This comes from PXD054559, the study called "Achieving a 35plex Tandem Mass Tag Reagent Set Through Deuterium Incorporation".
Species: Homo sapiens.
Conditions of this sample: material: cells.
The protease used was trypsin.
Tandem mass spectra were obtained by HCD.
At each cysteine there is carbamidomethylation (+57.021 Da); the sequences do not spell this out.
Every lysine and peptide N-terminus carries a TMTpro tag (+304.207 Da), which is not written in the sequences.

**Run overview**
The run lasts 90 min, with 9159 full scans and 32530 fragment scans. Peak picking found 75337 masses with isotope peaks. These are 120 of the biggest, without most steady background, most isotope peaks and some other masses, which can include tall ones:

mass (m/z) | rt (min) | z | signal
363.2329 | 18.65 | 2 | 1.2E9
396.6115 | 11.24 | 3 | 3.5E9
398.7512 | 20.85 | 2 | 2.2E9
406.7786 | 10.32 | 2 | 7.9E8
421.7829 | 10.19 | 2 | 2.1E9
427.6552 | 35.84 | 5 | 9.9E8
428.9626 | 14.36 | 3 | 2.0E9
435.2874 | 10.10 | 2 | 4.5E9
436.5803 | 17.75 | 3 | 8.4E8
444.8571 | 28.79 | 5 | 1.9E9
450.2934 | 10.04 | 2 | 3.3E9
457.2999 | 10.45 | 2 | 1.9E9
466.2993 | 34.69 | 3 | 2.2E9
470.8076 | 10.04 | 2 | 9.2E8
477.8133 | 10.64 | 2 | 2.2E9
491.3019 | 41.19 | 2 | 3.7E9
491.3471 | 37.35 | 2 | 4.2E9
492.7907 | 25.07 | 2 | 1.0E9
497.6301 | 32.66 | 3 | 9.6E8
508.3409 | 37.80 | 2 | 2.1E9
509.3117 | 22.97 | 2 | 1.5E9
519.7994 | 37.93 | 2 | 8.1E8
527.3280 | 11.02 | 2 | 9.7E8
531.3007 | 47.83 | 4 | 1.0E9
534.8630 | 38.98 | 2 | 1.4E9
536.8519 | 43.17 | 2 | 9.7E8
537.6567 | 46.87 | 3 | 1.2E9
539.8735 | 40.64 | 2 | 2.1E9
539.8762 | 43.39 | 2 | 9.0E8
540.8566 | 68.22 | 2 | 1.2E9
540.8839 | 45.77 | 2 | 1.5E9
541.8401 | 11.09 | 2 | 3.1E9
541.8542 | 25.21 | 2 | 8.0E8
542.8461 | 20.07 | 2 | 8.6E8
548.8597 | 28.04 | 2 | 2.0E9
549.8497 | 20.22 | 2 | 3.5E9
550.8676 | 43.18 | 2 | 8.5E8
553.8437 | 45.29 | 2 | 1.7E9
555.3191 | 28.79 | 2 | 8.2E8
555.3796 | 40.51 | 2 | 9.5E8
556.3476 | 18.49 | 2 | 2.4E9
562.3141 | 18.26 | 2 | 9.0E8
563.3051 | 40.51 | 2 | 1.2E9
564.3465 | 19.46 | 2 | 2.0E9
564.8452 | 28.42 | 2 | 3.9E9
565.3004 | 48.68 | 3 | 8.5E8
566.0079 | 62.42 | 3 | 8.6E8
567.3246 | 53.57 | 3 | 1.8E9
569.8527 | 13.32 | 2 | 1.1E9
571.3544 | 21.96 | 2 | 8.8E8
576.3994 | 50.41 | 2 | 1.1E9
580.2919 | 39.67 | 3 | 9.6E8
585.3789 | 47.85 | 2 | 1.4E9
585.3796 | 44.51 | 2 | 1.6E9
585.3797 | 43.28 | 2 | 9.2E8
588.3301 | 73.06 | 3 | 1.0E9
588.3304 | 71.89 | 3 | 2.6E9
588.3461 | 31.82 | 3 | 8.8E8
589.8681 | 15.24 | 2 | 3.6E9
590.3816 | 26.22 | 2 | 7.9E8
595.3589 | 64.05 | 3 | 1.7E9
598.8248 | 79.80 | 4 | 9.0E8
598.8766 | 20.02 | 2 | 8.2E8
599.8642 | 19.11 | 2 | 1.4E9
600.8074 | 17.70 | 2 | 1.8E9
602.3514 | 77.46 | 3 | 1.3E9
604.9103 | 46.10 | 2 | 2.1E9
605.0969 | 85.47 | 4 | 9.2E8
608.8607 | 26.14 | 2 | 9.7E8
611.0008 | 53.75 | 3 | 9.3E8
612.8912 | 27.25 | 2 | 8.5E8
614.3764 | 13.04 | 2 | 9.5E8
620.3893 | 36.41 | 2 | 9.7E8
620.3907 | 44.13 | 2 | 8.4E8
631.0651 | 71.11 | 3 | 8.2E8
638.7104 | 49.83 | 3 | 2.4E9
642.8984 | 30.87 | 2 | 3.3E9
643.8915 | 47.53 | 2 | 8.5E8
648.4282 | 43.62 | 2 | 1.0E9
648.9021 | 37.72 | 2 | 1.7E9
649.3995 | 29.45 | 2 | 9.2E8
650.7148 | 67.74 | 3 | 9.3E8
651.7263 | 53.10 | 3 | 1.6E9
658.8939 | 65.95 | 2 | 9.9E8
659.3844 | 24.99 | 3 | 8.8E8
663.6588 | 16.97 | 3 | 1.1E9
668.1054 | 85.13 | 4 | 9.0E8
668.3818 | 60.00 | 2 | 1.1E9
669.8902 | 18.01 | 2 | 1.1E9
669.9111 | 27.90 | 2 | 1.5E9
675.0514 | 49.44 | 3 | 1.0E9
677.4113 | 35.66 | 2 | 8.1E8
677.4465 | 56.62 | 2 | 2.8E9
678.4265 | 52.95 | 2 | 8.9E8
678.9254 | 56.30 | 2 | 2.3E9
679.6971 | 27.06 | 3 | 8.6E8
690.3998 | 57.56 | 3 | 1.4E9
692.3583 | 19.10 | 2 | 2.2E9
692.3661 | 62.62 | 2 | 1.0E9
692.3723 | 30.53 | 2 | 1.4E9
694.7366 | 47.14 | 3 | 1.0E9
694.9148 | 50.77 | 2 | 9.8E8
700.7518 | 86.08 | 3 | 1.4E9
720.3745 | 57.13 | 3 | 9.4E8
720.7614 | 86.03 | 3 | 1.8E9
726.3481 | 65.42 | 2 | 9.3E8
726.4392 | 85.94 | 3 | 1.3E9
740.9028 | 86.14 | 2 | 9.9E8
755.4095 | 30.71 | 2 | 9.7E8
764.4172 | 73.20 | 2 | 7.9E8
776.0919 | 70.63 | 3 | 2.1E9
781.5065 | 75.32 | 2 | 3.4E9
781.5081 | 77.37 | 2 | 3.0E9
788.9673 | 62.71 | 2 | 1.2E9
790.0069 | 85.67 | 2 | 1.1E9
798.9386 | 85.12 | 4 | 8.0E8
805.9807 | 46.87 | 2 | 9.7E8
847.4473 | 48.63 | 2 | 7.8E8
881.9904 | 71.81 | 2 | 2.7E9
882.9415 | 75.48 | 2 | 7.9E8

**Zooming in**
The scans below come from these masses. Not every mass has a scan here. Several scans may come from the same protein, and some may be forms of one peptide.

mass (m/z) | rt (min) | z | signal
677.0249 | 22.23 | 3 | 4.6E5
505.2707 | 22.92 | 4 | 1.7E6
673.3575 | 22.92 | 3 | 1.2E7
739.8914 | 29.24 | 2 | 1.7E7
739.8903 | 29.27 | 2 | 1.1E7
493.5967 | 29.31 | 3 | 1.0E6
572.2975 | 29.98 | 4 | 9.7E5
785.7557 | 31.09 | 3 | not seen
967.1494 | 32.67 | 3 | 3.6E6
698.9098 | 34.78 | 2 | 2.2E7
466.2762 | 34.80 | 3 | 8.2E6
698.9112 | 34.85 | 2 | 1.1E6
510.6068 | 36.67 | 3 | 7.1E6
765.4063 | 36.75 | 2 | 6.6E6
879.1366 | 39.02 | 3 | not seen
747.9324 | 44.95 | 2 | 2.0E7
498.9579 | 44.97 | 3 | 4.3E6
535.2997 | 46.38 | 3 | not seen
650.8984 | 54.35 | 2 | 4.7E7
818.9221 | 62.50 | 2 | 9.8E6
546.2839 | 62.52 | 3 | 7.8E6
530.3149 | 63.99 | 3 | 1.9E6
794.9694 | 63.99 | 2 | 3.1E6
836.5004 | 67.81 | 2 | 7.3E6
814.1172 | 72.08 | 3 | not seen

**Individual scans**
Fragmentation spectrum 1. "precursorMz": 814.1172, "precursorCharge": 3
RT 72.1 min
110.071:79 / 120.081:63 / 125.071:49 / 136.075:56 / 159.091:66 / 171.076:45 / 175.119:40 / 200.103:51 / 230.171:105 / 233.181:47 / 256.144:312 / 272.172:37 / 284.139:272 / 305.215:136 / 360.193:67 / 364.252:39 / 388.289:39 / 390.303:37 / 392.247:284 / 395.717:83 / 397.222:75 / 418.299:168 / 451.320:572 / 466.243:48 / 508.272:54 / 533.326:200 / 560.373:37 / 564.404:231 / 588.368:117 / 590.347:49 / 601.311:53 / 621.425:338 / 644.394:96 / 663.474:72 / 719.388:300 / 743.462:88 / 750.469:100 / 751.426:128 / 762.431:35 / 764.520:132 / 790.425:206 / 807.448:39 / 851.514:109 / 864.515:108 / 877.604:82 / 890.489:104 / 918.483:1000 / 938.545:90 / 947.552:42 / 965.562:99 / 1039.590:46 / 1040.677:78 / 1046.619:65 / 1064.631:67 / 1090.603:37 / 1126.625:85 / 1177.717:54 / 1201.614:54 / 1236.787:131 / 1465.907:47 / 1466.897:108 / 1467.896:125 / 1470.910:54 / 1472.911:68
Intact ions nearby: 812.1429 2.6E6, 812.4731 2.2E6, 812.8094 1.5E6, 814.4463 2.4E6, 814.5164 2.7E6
Peak labels:
451.320,y1
564.404,y2
621.425,y3
750.469,y4
851.514,y5
938.545,y6
1039.590,y7
1126.625,y8
418.299,b1
533.326,b2
590.347,b3
719.388,b4
790.425,b5
918.483,b6
1201.614,b8
390.303,a1
762.431,a5
890.489,a6
200.103,int. AQ
256.144,int. PW-CO
284.139,int. PW
397.222,int. PWL
159.091,immonium W
305.215,tag ion
Assignment: IN[Deamidated]GEAQPWLSTSTEGLK 90%
Source protein: Interferon regulatory factor 2-binding protein 2 (IRF2BP2, Q7Z5L9)

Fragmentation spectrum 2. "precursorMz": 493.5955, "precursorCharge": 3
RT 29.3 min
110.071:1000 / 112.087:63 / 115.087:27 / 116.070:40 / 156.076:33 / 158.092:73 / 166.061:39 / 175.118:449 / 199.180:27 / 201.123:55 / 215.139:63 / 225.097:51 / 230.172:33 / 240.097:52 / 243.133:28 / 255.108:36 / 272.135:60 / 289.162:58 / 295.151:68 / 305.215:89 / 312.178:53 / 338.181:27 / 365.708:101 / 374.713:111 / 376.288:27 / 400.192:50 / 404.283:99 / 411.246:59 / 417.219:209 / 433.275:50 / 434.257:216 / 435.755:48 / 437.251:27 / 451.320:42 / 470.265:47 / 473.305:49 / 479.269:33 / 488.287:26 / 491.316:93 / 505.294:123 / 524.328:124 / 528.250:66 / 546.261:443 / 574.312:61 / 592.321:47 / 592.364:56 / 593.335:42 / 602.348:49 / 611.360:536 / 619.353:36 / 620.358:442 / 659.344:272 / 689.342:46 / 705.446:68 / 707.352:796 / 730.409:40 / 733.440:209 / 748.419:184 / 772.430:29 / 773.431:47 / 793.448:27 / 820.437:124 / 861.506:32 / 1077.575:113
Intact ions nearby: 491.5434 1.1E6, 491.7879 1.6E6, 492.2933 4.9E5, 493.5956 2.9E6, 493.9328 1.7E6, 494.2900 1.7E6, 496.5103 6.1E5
Peak labels:
175.118,y1
289.162,y2
417.219,y3
546.261,y4
659.344,y5
772.430,y6
434.257,b1
505.294,b2
592.321,b3
707.352,b4
820.437,b5
158.092,y1-NH3
272.135,y2-NH3
400.192,y3-NH3
528.250,y4-H2O
574.312,b3-H2O
689.342,b4-H2O
215.139,int. LE-CO
243.133,int. LE
112.087,immonium R-NH3
305.215,tag ion
Assignment: EASDLLEQNR 99%
Source protein: Myosin phosphatase Rho-interacting protein (MPRIP, Q6WCQ1)

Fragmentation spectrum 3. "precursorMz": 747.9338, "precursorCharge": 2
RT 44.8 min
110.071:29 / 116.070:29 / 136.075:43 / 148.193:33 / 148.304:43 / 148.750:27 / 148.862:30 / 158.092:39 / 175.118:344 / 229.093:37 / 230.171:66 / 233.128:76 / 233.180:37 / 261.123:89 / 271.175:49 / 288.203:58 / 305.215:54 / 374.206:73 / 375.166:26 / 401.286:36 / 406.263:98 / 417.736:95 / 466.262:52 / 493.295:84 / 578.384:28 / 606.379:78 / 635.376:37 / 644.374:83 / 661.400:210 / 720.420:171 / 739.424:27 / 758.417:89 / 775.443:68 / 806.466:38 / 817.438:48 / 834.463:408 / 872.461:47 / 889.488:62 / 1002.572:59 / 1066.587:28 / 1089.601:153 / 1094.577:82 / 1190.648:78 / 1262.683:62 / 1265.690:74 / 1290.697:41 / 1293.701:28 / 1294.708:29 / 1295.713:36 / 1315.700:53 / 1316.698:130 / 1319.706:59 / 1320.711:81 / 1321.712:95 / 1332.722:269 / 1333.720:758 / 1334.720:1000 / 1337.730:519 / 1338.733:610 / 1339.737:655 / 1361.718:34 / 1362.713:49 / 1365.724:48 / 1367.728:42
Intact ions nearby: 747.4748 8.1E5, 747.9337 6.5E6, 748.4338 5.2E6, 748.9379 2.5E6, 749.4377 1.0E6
Peak labels:
175.118,y1
288.203,y2
401.286,y3
661.400,y5
775.443,y6
889.488,y7
1002.572,y8
1089.601,y9
406.263,b1
493.295,b2
606.379,b3
720.420,b4
834.463,b5
1094.577,b7
158.092,y1-NH3
271.175,y2-NH3
644.374,y5-NH3
758.417,y6-NH3
872.461,y7-NH3
817.438,b5-NH3
578.384,a3
806.466,a5
1066.587,a7
739.424,p-NH3 2+
374.206,int. PYI
375.166,int. NPY
136.075,immonium Y
305.215,tag ion
Assignment: TSLNNPYIIR 99%
Source protein: Ribonuclease P protein subunit p38 (RPP38, P78345)

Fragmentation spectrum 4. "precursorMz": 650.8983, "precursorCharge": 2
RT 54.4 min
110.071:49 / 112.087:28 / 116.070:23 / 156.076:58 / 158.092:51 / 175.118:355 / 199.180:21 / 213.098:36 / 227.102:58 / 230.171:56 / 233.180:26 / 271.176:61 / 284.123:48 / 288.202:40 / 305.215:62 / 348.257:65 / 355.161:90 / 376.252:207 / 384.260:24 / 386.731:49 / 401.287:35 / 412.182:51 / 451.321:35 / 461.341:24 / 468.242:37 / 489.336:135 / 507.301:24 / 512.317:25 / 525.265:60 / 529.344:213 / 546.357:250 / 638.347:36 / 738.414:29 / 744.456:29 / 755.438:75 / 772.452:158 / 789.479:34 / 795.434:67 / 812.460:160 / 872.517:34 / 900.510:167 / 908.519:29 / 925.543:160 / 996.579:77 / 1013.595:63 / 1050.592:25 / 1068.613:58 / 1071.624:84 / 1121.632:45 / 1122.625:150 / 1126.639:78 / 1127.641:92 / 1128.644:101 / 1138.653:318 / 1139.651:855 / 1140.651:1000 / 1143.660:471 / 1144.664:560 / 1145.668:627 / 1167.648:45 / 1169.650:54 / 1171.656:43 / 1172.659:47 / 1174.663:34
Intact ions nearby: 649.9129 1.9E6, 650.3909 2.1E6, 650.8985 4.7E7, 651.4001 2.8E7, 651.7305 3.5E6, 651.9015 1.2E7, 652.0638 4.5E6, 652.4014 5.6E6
Peak labels:
175.118,y1
288.202,y2
401.287,y3
529.344,y4
755.438,y6
812.460,y7
925.543,y8
376.252,b1
489.336,b2
546.357,b3
772.452,b5
900.510,b6
1013.595,b7
158.092,y1-NH3
271.176,y2-NH3
384.260,y3-NH3
512.317,y4-NH3
738.414,y6-NH3
795.434,y7-NH3
908.519,y8-NH3
348.257,a1
461.341,a2
744.456,a5
872.517,a6
284.123,int. GPE
355.161,int. PEQ
412.182,int. GPEQ
468.242,int. PEQL
112.087,immonium R-NH3
305.215,tag ion
Assignment: ALGPEQLLR 99%
Source protein: Guanine nucleotide-binding protein-like 1 (GNL1, P36915)

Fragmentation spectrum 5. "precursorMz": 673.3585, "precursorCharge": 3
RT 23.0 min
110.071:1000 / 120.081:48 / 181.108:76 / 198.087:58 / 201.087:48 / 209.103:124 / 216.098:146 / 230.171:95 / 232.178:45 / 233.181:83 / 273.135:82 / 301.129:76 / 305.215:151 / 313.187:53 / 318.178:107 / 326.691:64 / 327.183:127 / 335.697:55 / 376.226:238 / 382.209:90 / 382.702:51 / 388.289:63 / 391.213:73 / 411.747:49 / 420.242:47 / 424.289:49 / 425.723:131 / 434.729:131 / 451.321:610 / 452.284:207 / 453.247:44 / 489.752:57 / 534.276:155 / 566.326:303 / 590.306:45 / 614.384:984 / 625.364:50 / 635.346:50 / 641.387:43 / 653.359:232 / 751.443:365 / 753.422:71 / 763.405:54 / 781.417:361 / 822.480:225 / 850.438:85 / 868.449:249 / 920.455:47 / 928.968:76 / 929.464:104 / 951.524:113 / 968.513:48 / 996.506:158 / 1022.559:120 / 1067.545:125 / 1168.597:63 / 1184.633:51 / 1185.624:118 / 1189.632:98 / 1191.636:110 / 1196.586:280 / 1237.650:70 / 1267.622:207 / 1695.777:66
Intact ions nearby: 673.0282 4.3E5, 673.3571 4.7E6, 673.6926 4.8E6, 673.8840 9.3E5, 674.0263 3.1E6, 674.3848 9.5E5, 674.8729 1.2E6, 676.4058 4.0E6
Peak labels:
451.321,y1
614.384,y2
751.443,y3
376.226,y3 2+
822.480,y4
411.747,y4 2+
951.524,y5
1022.559,y6
1237.650,y8
452.284,b1
566.326,b2
653.359,b3
781.417,b4
868.449,b5
996.506,b6
1067.545,b7
1196.586,b8
1267.622,b9
635.346,b3-H2O
763.405,b4-H2O
850.438,b5-H2O
424.289,a1
625.364,a3
753.422,a4
968.513,a6
1168.597,a8
181.108,int. AH-CO
198.087,int. SQ-H2O
201.087,int. AE
209.103,int. AH
216.098,int. SQ
273.135,int. HY-CO
301.129,int. HY
110.071,immonium H
120.081,immonium F
305.215,tag ion
Assignment: FNSQSQAEAHYK 99%
Source protein: Zinc finger protein 385A (ZNF385A, Q96PM9)

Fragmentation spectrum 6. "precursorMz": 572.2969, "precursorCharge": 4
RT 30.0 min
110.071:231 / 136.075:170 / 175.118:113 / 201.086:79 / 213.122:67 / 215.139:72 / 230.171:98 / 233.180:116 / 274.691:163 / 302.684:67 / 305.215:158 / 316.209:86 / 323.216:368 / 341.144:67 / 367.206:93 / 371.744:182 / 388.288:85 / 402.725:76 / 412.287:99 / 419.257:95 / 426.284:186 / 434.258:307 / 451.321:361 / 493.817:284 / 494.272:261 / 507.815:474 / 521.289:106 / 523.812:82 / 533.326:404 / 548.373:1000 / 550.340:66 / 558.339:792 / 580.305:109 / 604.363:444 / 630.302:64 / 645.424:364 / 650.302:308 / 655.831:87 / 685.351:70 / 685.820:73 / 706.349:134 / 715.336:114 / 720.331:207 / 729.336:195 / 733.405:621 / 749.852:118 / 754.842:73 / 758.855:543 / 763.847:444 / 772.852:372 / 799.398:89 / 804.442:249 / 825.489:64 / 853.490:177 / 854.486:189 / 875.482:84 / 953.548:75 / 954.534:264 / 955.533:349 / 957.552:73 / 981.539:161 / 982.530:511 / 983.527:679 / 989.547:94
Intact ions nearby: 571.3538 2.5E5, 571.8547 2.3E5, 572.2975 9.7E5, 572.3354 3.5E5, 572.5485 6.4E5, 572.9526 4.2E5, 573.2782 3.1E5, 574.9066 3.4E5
Peak labels:
451.321,y1
548.373,y2
274.691,y2 2+
645.424,y3
323.216,y3 2+
371.744,y4 2+
655.831,y10 2+
706.349,y11 2+
434.258,b1
533.326,b2
604.363,b3
733.405,b4
804.442,b5
875.482,b6
305.215,tag ion
Assignment: EVAEAATGEDASSPPPK plus a sodium ion in place of a proton (+21.982 Da), site not determined 90%
Source protein: Synaptic vesicle membrane protein VAT-1 homolog (VAT1, Q99536)

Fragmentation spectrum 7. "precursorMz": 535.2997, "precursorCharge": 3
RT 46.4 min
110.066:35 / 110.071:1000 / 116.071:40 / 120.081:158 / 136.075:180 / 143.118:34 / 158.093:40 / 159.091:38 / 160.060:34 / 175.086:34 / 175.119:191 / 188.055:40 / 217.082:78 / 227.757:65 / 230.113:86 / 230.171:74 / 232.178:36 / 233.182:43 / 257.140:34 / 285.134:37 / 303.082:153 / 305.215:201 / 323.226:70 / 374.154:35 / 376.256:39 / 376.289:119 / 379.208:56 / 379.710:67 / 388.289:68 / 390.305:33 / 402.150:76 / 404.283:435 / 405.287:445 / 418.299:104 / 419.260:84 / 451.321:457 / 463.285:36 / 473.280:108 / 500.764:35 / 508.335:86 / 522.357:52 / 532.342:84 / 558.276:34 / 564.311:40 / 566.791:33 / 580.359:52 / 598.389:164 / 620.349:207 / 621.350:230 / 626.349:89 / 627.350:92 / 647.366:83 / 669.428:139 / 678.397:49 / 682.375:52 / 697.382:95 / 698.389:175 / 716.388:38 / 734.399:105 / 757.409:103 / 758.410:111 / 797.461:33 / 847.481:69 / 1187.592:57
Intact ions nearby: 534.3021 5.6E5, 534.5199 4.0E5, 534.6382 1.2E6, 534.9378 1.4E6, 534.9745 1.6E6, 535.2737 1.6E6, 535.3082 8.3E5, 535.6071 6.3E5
Peak labels:
175.119,y1
473.280,y4
620.349,y5
757.409,y6
379.208,y6 2+
418.299,b1
532.342,b2
647.366,b3
734.399,b4
847.481,b5
158.093,y1-NH3
716.388,b4-H2O
390.305,a1
110.071,immonium H
120.081,immonium F
305.215,tag ion
Assignment: LNN[Deamidated]SLHFAQVR 95%
Source protein: N-alpha-acetyltransferase 25, NatB auxiliary subunit (NAA25, Q14CX7)

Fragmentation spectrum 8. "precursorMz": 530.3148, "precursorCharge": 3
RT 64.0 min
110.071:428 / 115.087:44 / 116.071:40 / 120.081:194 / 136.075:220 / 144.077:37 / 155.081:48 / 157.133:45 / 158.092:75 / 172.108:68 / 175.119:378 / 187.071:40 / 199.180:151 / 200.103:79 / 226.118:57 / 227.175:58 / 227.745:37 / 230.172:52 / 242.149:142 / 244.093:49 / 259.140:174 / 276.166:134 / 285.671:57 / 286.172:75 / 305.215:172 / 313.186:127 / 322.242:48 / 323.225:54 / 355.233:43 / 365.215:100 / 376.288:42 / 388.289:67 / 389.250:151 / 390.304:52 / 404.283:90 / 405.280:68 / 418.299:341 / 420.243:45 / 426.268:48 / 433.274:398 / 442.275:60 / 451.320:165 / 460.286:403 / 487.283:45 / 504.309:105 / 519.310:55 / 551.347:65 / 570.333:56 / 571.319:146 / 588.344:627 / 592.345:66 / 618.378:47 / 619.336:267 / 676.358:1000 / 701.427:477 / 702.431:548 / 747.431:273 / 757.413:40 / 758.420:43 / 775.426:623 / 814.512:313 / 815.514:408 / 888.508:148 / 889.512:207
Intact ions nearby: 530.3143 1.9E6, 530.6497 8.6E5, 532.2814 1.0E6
Peak labels:
175.119,y1
276.166,y2
389.250,y3
460.286,y4
588.344,y5
701.427,y6
814.512,y7
433.274,b1
504.309,b2
619.336,b3
676.358,b4
775.426,b5
888.508,b6
158.092,y1-NH3
259.140,y2-NH3
442.275,y4-H2O
570.333,y5-H2O
571.319,y5-NH3
285.671,y5-H2O 2+
487.283,b2-NH3
757.413,b5-H2O
405.280,a1
747.431,a5
172.108,int. QA-CO
187.071,int. AD
199.180,int. LL-CO
200.103,int. QA
227.175,int. LL
242.149,int. LQ
244.093,int. ADG
313.186,int. LQA
355.233,int. LLQ
426.268,int. LLQA
305.215,tag ion
Assignment: QADGVLLQAITR 99%
Source protein: Cadherin EGF LAG seven-pass G-type receptor 2 (CELSR2, Q9HCU4)

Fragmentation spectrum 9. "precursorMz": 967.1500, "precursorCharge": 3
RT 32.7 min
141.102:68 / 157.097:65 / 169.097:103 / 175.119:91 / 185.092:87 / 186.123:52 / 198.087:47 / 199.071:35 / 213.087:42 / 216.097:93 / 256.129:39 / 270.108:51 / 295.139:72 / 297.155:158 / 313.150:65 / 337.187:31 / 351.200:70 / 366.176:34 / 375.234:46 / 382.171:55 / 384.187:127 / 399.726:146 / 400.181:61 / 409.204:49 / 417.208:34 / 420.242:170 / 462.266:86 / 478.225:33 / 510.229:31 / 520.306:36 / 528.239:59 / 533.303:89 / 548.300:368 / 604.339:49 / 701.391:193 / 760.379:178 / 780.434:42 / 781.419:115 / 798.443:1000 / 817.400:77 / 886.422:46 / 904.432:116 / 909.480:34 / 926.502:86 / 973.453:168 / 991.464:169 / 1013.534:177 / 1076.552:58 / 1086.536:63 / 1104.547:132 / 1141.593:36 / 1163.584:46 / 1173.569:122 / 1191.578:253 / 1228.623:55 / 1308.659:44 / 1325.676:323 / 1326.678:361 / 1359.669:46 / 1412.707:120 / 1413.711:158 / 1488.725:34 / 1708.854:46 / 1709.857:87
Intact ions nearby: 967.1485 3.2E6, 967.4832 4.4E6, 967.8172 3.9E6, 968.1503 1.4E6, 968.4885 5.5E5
Peak labels:
175.119,y1
375.234,y3
462.266,y4
533.303,y5
604.339,y6
701.391,y7
351.200,y7 2+
798.443,y8
399.726,y8 2+
926.502,y9
1013.534,y10
1141.593,y11
1228.623,y12
1325.676,y13
1412.707,y14
1708.854,y17
420.242,b1
548.300,b2
760.379,b4
817.400,b5
904.432,b6
991.464,b7
1104.547,b8
1191.578,b9
1359.669,b11
780.434,y8-H2O
781.419,y8-NH3
909.480,y9-NH3
1308.659,y13-NH3
886.422,b6-H2O
973.453,b7-H2O
1086.536,b8-H2O
1173.569,b9-H2O
520.306,a2
1076.552,a8
1163.584,a9
141.102,int. PA-CO
157.097,int. SP-CO
169.097,int. PA
185.092,int. SP
198.087,int. QS-H2O
213.087,int. PD
216.097,int. QS
256.129,int. SPA
270.108,int. PDG
295.139,int. QSP-H2O
297.155,int. PAQ
313.150,int. QSP
337.187,int. PPAA
384.187,int. SPAQ
400.181,int. QSPS
528.239,int. PSQSQ
1326.678,y13 isotope
1413.711,y14 isotope
1709.857,y17 isotope
Assignment: DQPDGSSLSPAQSPSQSQPPAASSLR 99%
Source protein: Myosin phosphatase Rho-interacting protein (MPRIP, Q6WCQ1)

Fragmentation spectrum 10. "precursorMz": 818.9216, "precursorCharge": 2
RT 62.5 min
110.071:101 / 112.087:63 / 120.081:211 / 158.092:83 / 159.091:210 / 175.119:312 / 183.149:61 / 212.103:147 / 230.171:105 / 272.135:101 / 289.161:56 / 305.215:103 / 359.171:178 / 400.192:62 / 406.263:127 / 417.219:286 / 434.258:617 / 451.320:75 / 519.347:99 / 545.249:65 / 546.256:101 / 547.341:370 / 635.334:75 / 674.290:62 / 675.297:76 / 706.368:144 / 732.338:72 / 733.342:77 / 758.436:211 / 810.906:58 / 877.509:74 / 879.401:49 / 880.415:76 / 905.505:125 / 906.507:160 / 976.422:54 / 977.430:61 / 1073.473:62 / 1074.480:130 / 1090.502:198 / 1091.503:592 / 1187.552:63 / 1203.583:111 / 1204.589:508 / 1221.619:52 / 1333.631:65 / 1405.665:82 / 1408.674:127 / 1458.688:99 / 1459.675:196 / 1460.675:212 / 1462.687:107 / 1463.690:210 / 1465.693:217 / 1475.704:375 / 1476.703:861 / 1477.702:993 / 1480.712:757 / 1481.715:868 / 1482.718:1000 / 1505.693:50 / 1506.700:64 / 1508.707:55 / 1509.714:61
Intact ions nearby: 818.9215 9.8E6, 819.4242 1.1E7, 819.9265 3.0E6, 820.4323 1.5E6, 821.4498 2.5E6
Peak labels:
175.119,y1
289.161,y2
417.219,y3
546.256,y4
732.338,y5
879.401,y6
1090.502,y8
1203.583,y9
434.258,b1
547.341,b2
758.436,b4
905.505,b5
158.092,y1-NH3
272.135,y2-NH3
400.192,y3-NH3
976.422,y7-NH3
1073.473,y8-NH3
406.263,a1
519.347,a2
877.509,a5
359.171,int. PNF
545.249,int. PNFW
674.290,int. PNFWE
112.087,immonium R-NH3
120.081,immonium F
159.091,immonium W
305.215,tag ion
977.430,y7-NH3 isotope
Assignment: ELPNFWEQNR 99%
Source protein: Carboxypeptidase D (CPD, O75976)

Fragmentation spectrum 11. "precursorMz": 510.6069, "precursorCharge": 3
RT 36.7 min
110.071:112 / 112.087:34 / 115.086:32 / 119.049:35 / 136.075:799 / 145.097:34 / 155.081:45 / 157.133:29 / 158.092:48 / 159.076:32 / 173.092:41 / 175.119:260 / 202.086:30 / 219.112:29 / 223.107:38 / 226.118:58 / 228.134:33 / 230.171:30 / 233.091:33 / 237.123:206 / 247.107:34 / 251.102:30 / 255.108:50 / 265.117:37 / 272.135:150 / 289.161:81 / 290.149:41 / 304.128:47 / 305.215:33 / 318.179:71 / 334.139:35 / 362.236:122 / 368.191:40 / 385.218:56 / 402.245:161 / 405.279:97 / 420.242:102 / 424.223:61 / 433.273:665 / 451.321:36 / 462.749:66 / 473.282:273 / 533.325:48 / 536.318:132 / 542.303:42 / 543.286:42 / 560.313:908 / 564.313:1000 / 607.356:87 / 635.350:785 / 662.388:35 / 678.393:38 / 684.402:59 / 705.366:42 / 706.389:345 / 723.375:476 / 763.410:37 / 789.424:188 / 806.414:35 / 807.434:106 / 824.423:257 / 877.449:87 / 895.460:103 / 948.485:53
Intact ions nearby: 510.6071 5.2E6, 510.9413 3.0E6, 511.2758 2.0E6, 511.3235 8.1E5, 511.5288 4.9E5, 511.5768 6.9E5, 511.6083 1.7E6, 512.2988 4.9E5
Peak labels:
175.119,y1
289.161,y2
402.245,y3
473.282,y4
560.313,y5
723.375,y6
824.423,y7
895.460,y8
362.236,b1
433.273,b2
564.313,b3
635.350,b4
706.389,b5
807.434,b6
158.092,y1-NH3
272.135,y2-NH3
385.218,y3-NH3
542.303,y5-H2O
543.286,y5-NH3
705.366,y6-H2O
806.414,y7-H2O
877.449,y8-H2O
948.485,y9-H2O
789.424,b6-H2O
405.279,a2
536.318,a3
607.356,a4
678.393,a5
145.097,int. AT-CO
155.081,int. AT-H2O
159.076,int. SA
173.092,int. AT
223.107,int. YS-CO
228.134,int. LN
233.091,int. YS-H2O
237.123,int. TY-CO
247.107,int. TY-H2O
251.102,int. YS
265.117,int. TY
112.087,immonium R-NH3
136.075,immonium Y
305.215,tag ion
Assignment: GAMAATYSALNR 99%
Source protein: Ribosomal protein S6 kinase alpha-3 (RPS6KA3, P51812)

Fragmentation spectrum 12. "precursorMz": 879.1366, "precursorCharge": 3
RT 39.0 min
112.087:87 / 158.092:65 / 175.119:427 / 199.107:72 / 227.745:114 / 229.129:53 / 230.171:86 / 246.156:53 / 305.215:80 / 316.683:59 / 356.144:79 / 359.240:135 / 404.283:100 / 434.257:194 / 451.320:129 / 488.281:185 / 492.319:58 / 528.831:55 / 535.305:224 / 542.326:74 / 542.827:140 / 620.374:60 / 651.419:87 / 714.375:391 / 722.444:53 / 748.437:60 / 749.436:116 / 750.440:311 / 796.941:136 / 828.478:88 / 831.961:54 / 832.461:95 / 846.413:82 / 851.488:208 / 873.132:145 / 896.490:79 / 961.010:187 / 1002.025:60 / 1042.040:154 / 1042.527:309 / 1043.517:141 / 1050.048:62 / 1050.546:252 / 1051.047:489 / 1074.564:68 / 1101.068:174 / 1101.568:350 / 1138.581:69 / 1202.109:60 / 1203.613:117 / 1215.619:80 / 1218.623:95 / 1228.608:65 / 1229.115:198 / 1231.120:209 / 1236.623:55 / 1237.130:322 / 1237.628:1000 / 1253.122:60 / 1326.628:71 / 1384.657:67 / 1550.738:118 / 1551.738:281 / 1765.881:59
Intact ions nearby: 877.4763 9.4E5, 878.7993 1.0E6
Peak labels:
175.119,y1
246.156,y2
359.240,y3
488.281,y4
714.375,y6
1043.517,y9
1326.628,y12
1551.738,y15
1002.025,y19 2+
1050.546,y20 2+
1101.068,y21 2+
434.257,b1
535.305,b2
828.478,b5
542.326,b7 2+
831.961,b14 2+
896.490,b15 2+
961.010,b16 2+
1138.581,b19 2+
158.092,y1-NH3
229.129,y2-NH3
1042.040,y20-NH3 2+
873.132,p-NH3 3+
356.144,int. Q[Deamidated]EP
112.087,immonium R-NH3
305.215,tag ion
542.827,b7 2+ isotope
832.461,b14 2+ isotope
1051.047,y20 2+ isotope
1101.568,y21 2+ isotope
Assignment: ETPPVVRPAGPGEAQ[Deamidated]EPEELAR at M+1 55%; else ETPPVVRPAGPGEAQEPEELAR at M+2 35%
The extra dalton could be deamidation or an isotope peak.
Source protein: Cadherin EGF LAG seven-pass G-type receptor 2 (CELSR2, Q9HCU4)

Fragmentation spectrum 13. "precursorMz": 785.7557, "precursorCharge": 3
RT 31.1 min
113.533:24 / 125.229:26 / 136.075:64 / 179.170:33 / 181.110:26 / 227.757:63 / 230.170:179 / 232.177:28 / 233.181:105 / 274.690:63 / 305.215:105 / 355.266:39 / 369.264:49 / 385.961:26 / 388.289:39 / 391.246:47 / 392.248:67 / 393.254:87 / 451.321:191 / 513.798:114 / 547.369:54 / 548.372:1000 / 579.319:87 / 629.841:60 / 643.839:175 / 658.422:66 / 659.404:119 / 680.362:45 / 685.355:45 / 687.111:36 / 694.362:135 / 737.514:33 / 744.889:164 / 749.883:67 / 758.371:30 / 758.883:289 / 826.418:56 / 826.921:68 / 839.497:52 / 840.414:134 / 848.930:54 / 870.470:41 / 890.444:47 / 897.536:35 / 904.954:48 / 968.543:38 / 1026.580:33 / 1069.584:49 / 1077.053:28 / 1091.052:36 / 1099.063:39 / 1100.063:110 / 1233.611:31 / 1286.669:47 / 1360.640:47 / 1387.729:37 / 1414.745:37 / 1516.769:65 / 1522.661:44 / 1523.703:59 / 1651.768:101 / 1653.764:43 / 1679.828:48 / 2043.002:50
Peak labels:
451.321,y1
548.372,y2
274.690,y2 2+
839.497,y4
968.543,y5
1069.584,y6
737.514,b1
369.264,b1 2+
897.536,b2
1026.580,b3
513.798,b3 2+
579.319,b4 2+
1286.669,b5
643.839,b5 2+
1387.729,b6
694.362,b6 2+
1516.769,b7
758.883,b7 2+
1679.828,b8
840.414,b8 2+
658.422,y3-H2O
659.404,y3-NH3
685.355,b6-H2O 2+
749.883,b7-H2O 2+
136.075,immonium Y
305.215,tag ion
Assignment: KCEMETEYQPK 99%
Source protein: PPP2R1A-PPP2R2A-interacting phosphatase regulator 1 (PABIR1, Q96E09)

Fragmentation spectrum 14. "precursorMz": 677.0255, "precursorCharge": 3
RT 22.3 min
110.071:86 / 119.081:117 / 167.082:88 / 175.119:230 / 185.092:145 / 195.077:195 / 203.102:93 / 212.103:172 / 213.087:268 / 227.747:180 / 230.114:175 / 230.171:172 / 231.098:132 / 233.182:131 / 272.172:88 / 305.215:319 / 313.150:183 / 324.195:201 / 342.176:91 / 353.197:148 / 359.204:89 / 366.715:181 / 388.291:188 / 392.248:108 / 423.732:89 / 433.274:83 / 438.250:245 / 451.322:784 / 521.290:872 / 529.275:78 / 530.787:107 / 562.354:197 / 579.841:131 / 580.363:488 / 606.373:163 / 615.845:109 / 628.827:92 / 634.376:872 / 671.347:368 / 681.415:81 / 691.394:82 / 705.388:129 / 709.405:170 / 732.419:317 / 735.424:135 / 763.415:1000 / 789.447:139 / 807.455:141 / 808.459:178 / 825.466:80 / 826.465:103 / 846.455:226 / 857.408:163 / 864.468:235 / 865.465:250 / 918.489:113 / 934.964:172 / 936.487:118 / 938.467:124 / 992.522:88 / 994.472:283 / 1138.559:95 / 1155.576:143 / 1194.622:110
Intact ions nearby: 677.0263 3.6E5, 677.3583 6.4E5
Peak labels:
175.119,y1
359.204,y3
671.347,y6
857.408,y8
1155.576,y11
324.195,b3 2+
342.176,y3-NH3
1138.559,y11-NH3
521.290,b7-H2O 2+
305.215,tag ion
Assignment: RADLNQGIGEPQSPSR 50%; else something unlisted 50%
Source protein: EF-hand domain-containing protein D2 (EFHD2, Q96C19), if the peptide is right

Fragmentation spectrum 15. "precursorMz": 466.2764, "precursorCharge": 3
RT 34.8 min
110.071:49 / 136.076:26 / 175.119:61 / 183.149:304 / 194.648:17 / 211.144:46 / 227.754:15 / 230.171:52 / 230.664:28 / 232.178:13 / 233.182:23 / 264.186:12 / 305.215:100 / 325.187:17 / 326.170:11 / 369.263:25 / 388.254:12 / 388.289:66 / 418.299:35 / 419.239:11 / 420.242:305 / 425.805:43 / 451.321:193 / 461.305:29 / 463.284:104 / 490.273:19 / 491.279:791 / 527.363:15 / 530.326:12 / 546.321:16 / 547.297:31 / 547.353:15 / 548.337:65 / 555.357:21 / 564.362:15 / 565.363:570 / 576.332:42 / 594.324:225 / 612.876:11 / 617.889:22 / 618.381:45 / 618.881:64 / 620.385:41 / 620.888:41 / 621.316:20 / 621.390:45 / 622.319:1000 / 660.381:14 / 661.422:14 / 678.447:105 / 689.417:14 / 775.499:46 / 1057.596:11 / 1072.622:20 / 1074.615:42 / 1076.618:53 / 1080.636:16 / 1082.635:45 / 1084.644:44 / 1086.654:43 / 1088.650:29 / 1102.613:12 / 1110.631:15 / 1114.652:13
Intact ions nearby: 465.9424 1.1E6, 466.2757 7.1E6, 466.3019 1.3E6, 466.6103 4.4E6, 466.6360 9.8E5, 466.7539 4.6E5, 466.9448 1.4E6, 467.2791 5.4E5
Peak labels:
451.321,y1
565.363,y2
678.447,y3
775.499,y4
388.254,y4 2+
420.242,b1
491.279,b2
622.319,b3
547.353,y2-H2O
548.337,y2-NH3
661.422,y3-NH3
463.284,a2
594.324,a3
183.149,int. PI-CO
211.144,int. PI
325.187,int. PIN
305.215,tag ion
Assignment: DAMPINK 99%
Source protein: ATP-dependent zinc metalloprotease YME1L1 (YME1L1, Q96TA2)

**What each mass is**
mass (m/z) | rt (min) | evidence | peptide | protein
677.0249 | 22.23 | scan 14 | RADLNQGIGEPQSPSR (uncertain) | EFHD2, if the peptide is right
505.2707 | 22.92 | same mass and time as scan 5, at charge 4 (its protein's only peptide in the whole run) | FNSQSQAEAHYK | ZNF385A (rests on one peptide)
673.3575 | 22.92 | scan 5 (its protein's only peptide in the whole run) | FNSQSQAEAHYK | ZNF385A (rests on one peptide)
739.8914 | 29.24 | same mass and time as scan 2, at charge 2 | EASDLLEQNR | MPRIP
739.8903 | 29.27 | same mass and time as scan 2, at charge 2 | EASDLLEQNR | MPRIP
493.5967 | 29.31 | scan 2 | EASDLLEQNR | MPRIP
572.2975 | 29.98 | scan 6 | EVAEAATGEDASSPPPK plus a sodium ion in place of a proton (+21.982 Da), site not determined | VAT1
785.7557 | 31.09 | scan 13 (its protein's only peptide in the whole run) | KCEMETEYQPK | PABIR1 (rests on one peptide)
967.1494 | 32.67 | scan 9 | DQPDGSSLSPAQSPSQSQPPAASSLR | MPRIP
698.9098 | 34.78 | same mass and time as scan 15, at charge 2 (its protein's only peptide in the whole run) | DAMPINK | YME1L1 (rests on one peptide)
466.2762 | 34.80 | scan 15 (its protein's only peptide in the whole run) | DAMPINK | YME1L1 (rests on one peptide)
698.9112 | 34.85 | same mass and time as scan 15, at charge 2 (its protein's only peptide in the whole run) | DAMPINK | YME1L1 (rests on one peptide)
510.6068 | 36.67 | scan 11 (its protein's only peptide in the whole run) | GAMAATYSALNR | RPS6KA3 (rests on one peptide)
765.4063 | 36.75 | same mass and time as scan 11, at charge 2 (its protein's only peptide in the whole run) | GAMAATYSALNR | RPS6KA3 (rests on one peptide)
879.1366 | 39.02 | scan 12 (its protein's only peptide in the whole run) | ETPPVVRPAGPGEAQ[Deamidated]EPEELAR at M+1 (uncertain) | CELSR2 (rests on one peptide)
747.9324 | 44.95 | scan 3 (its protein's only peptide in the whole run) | TSLNNPYIIR | RPP38 (rests on one peptide)
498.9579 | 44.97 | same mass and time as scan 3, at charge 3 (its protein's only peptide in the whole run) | TSLNNPYIIR | RPP38 (rests on one peptide)
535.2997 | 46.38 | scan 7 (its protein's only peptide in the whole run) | LNN[Deamidated]SLHFAQVR | NAA25 (rests on one peptide)
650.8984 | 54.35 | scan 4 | ALGPEQLLR | GNL1
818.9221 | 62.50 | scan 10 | ELPNFWEQNR | CPD
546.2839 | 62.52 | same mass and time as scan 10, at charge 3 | ELPNFWEQNR | CPD
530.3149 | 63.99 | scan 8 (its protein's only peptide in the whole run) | QADGVLLQAITR | CELSR2 (rests on one peptide)
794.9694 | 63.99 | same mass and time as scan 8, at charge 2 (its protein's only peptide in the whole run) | QADGVLLQAITR | CELSR2 (rests on one peptide)
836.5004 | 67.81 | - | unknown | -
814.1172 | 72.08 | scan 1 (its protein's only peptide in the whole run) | IN[Deamidated]GEAQPWLSTSTEGLK | IRF2BP2 (rests on one peptide)

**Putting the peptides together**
- Scans 2 and 9: 2 peptides of Myosin phosphatase Rho-interacting protein (MPRIP, Q6WCQ1). These scans cover residues 212-237 and 689-698 of its 1025 residues.
- Scans 8 and 12: 2 peptides of Cadherin EGF LAG seven-pass G-type receptor 2 (CELSR2, Q9HCU4). These scans cover residues 1648-1659 and 2211-2232 of its 2923 residues.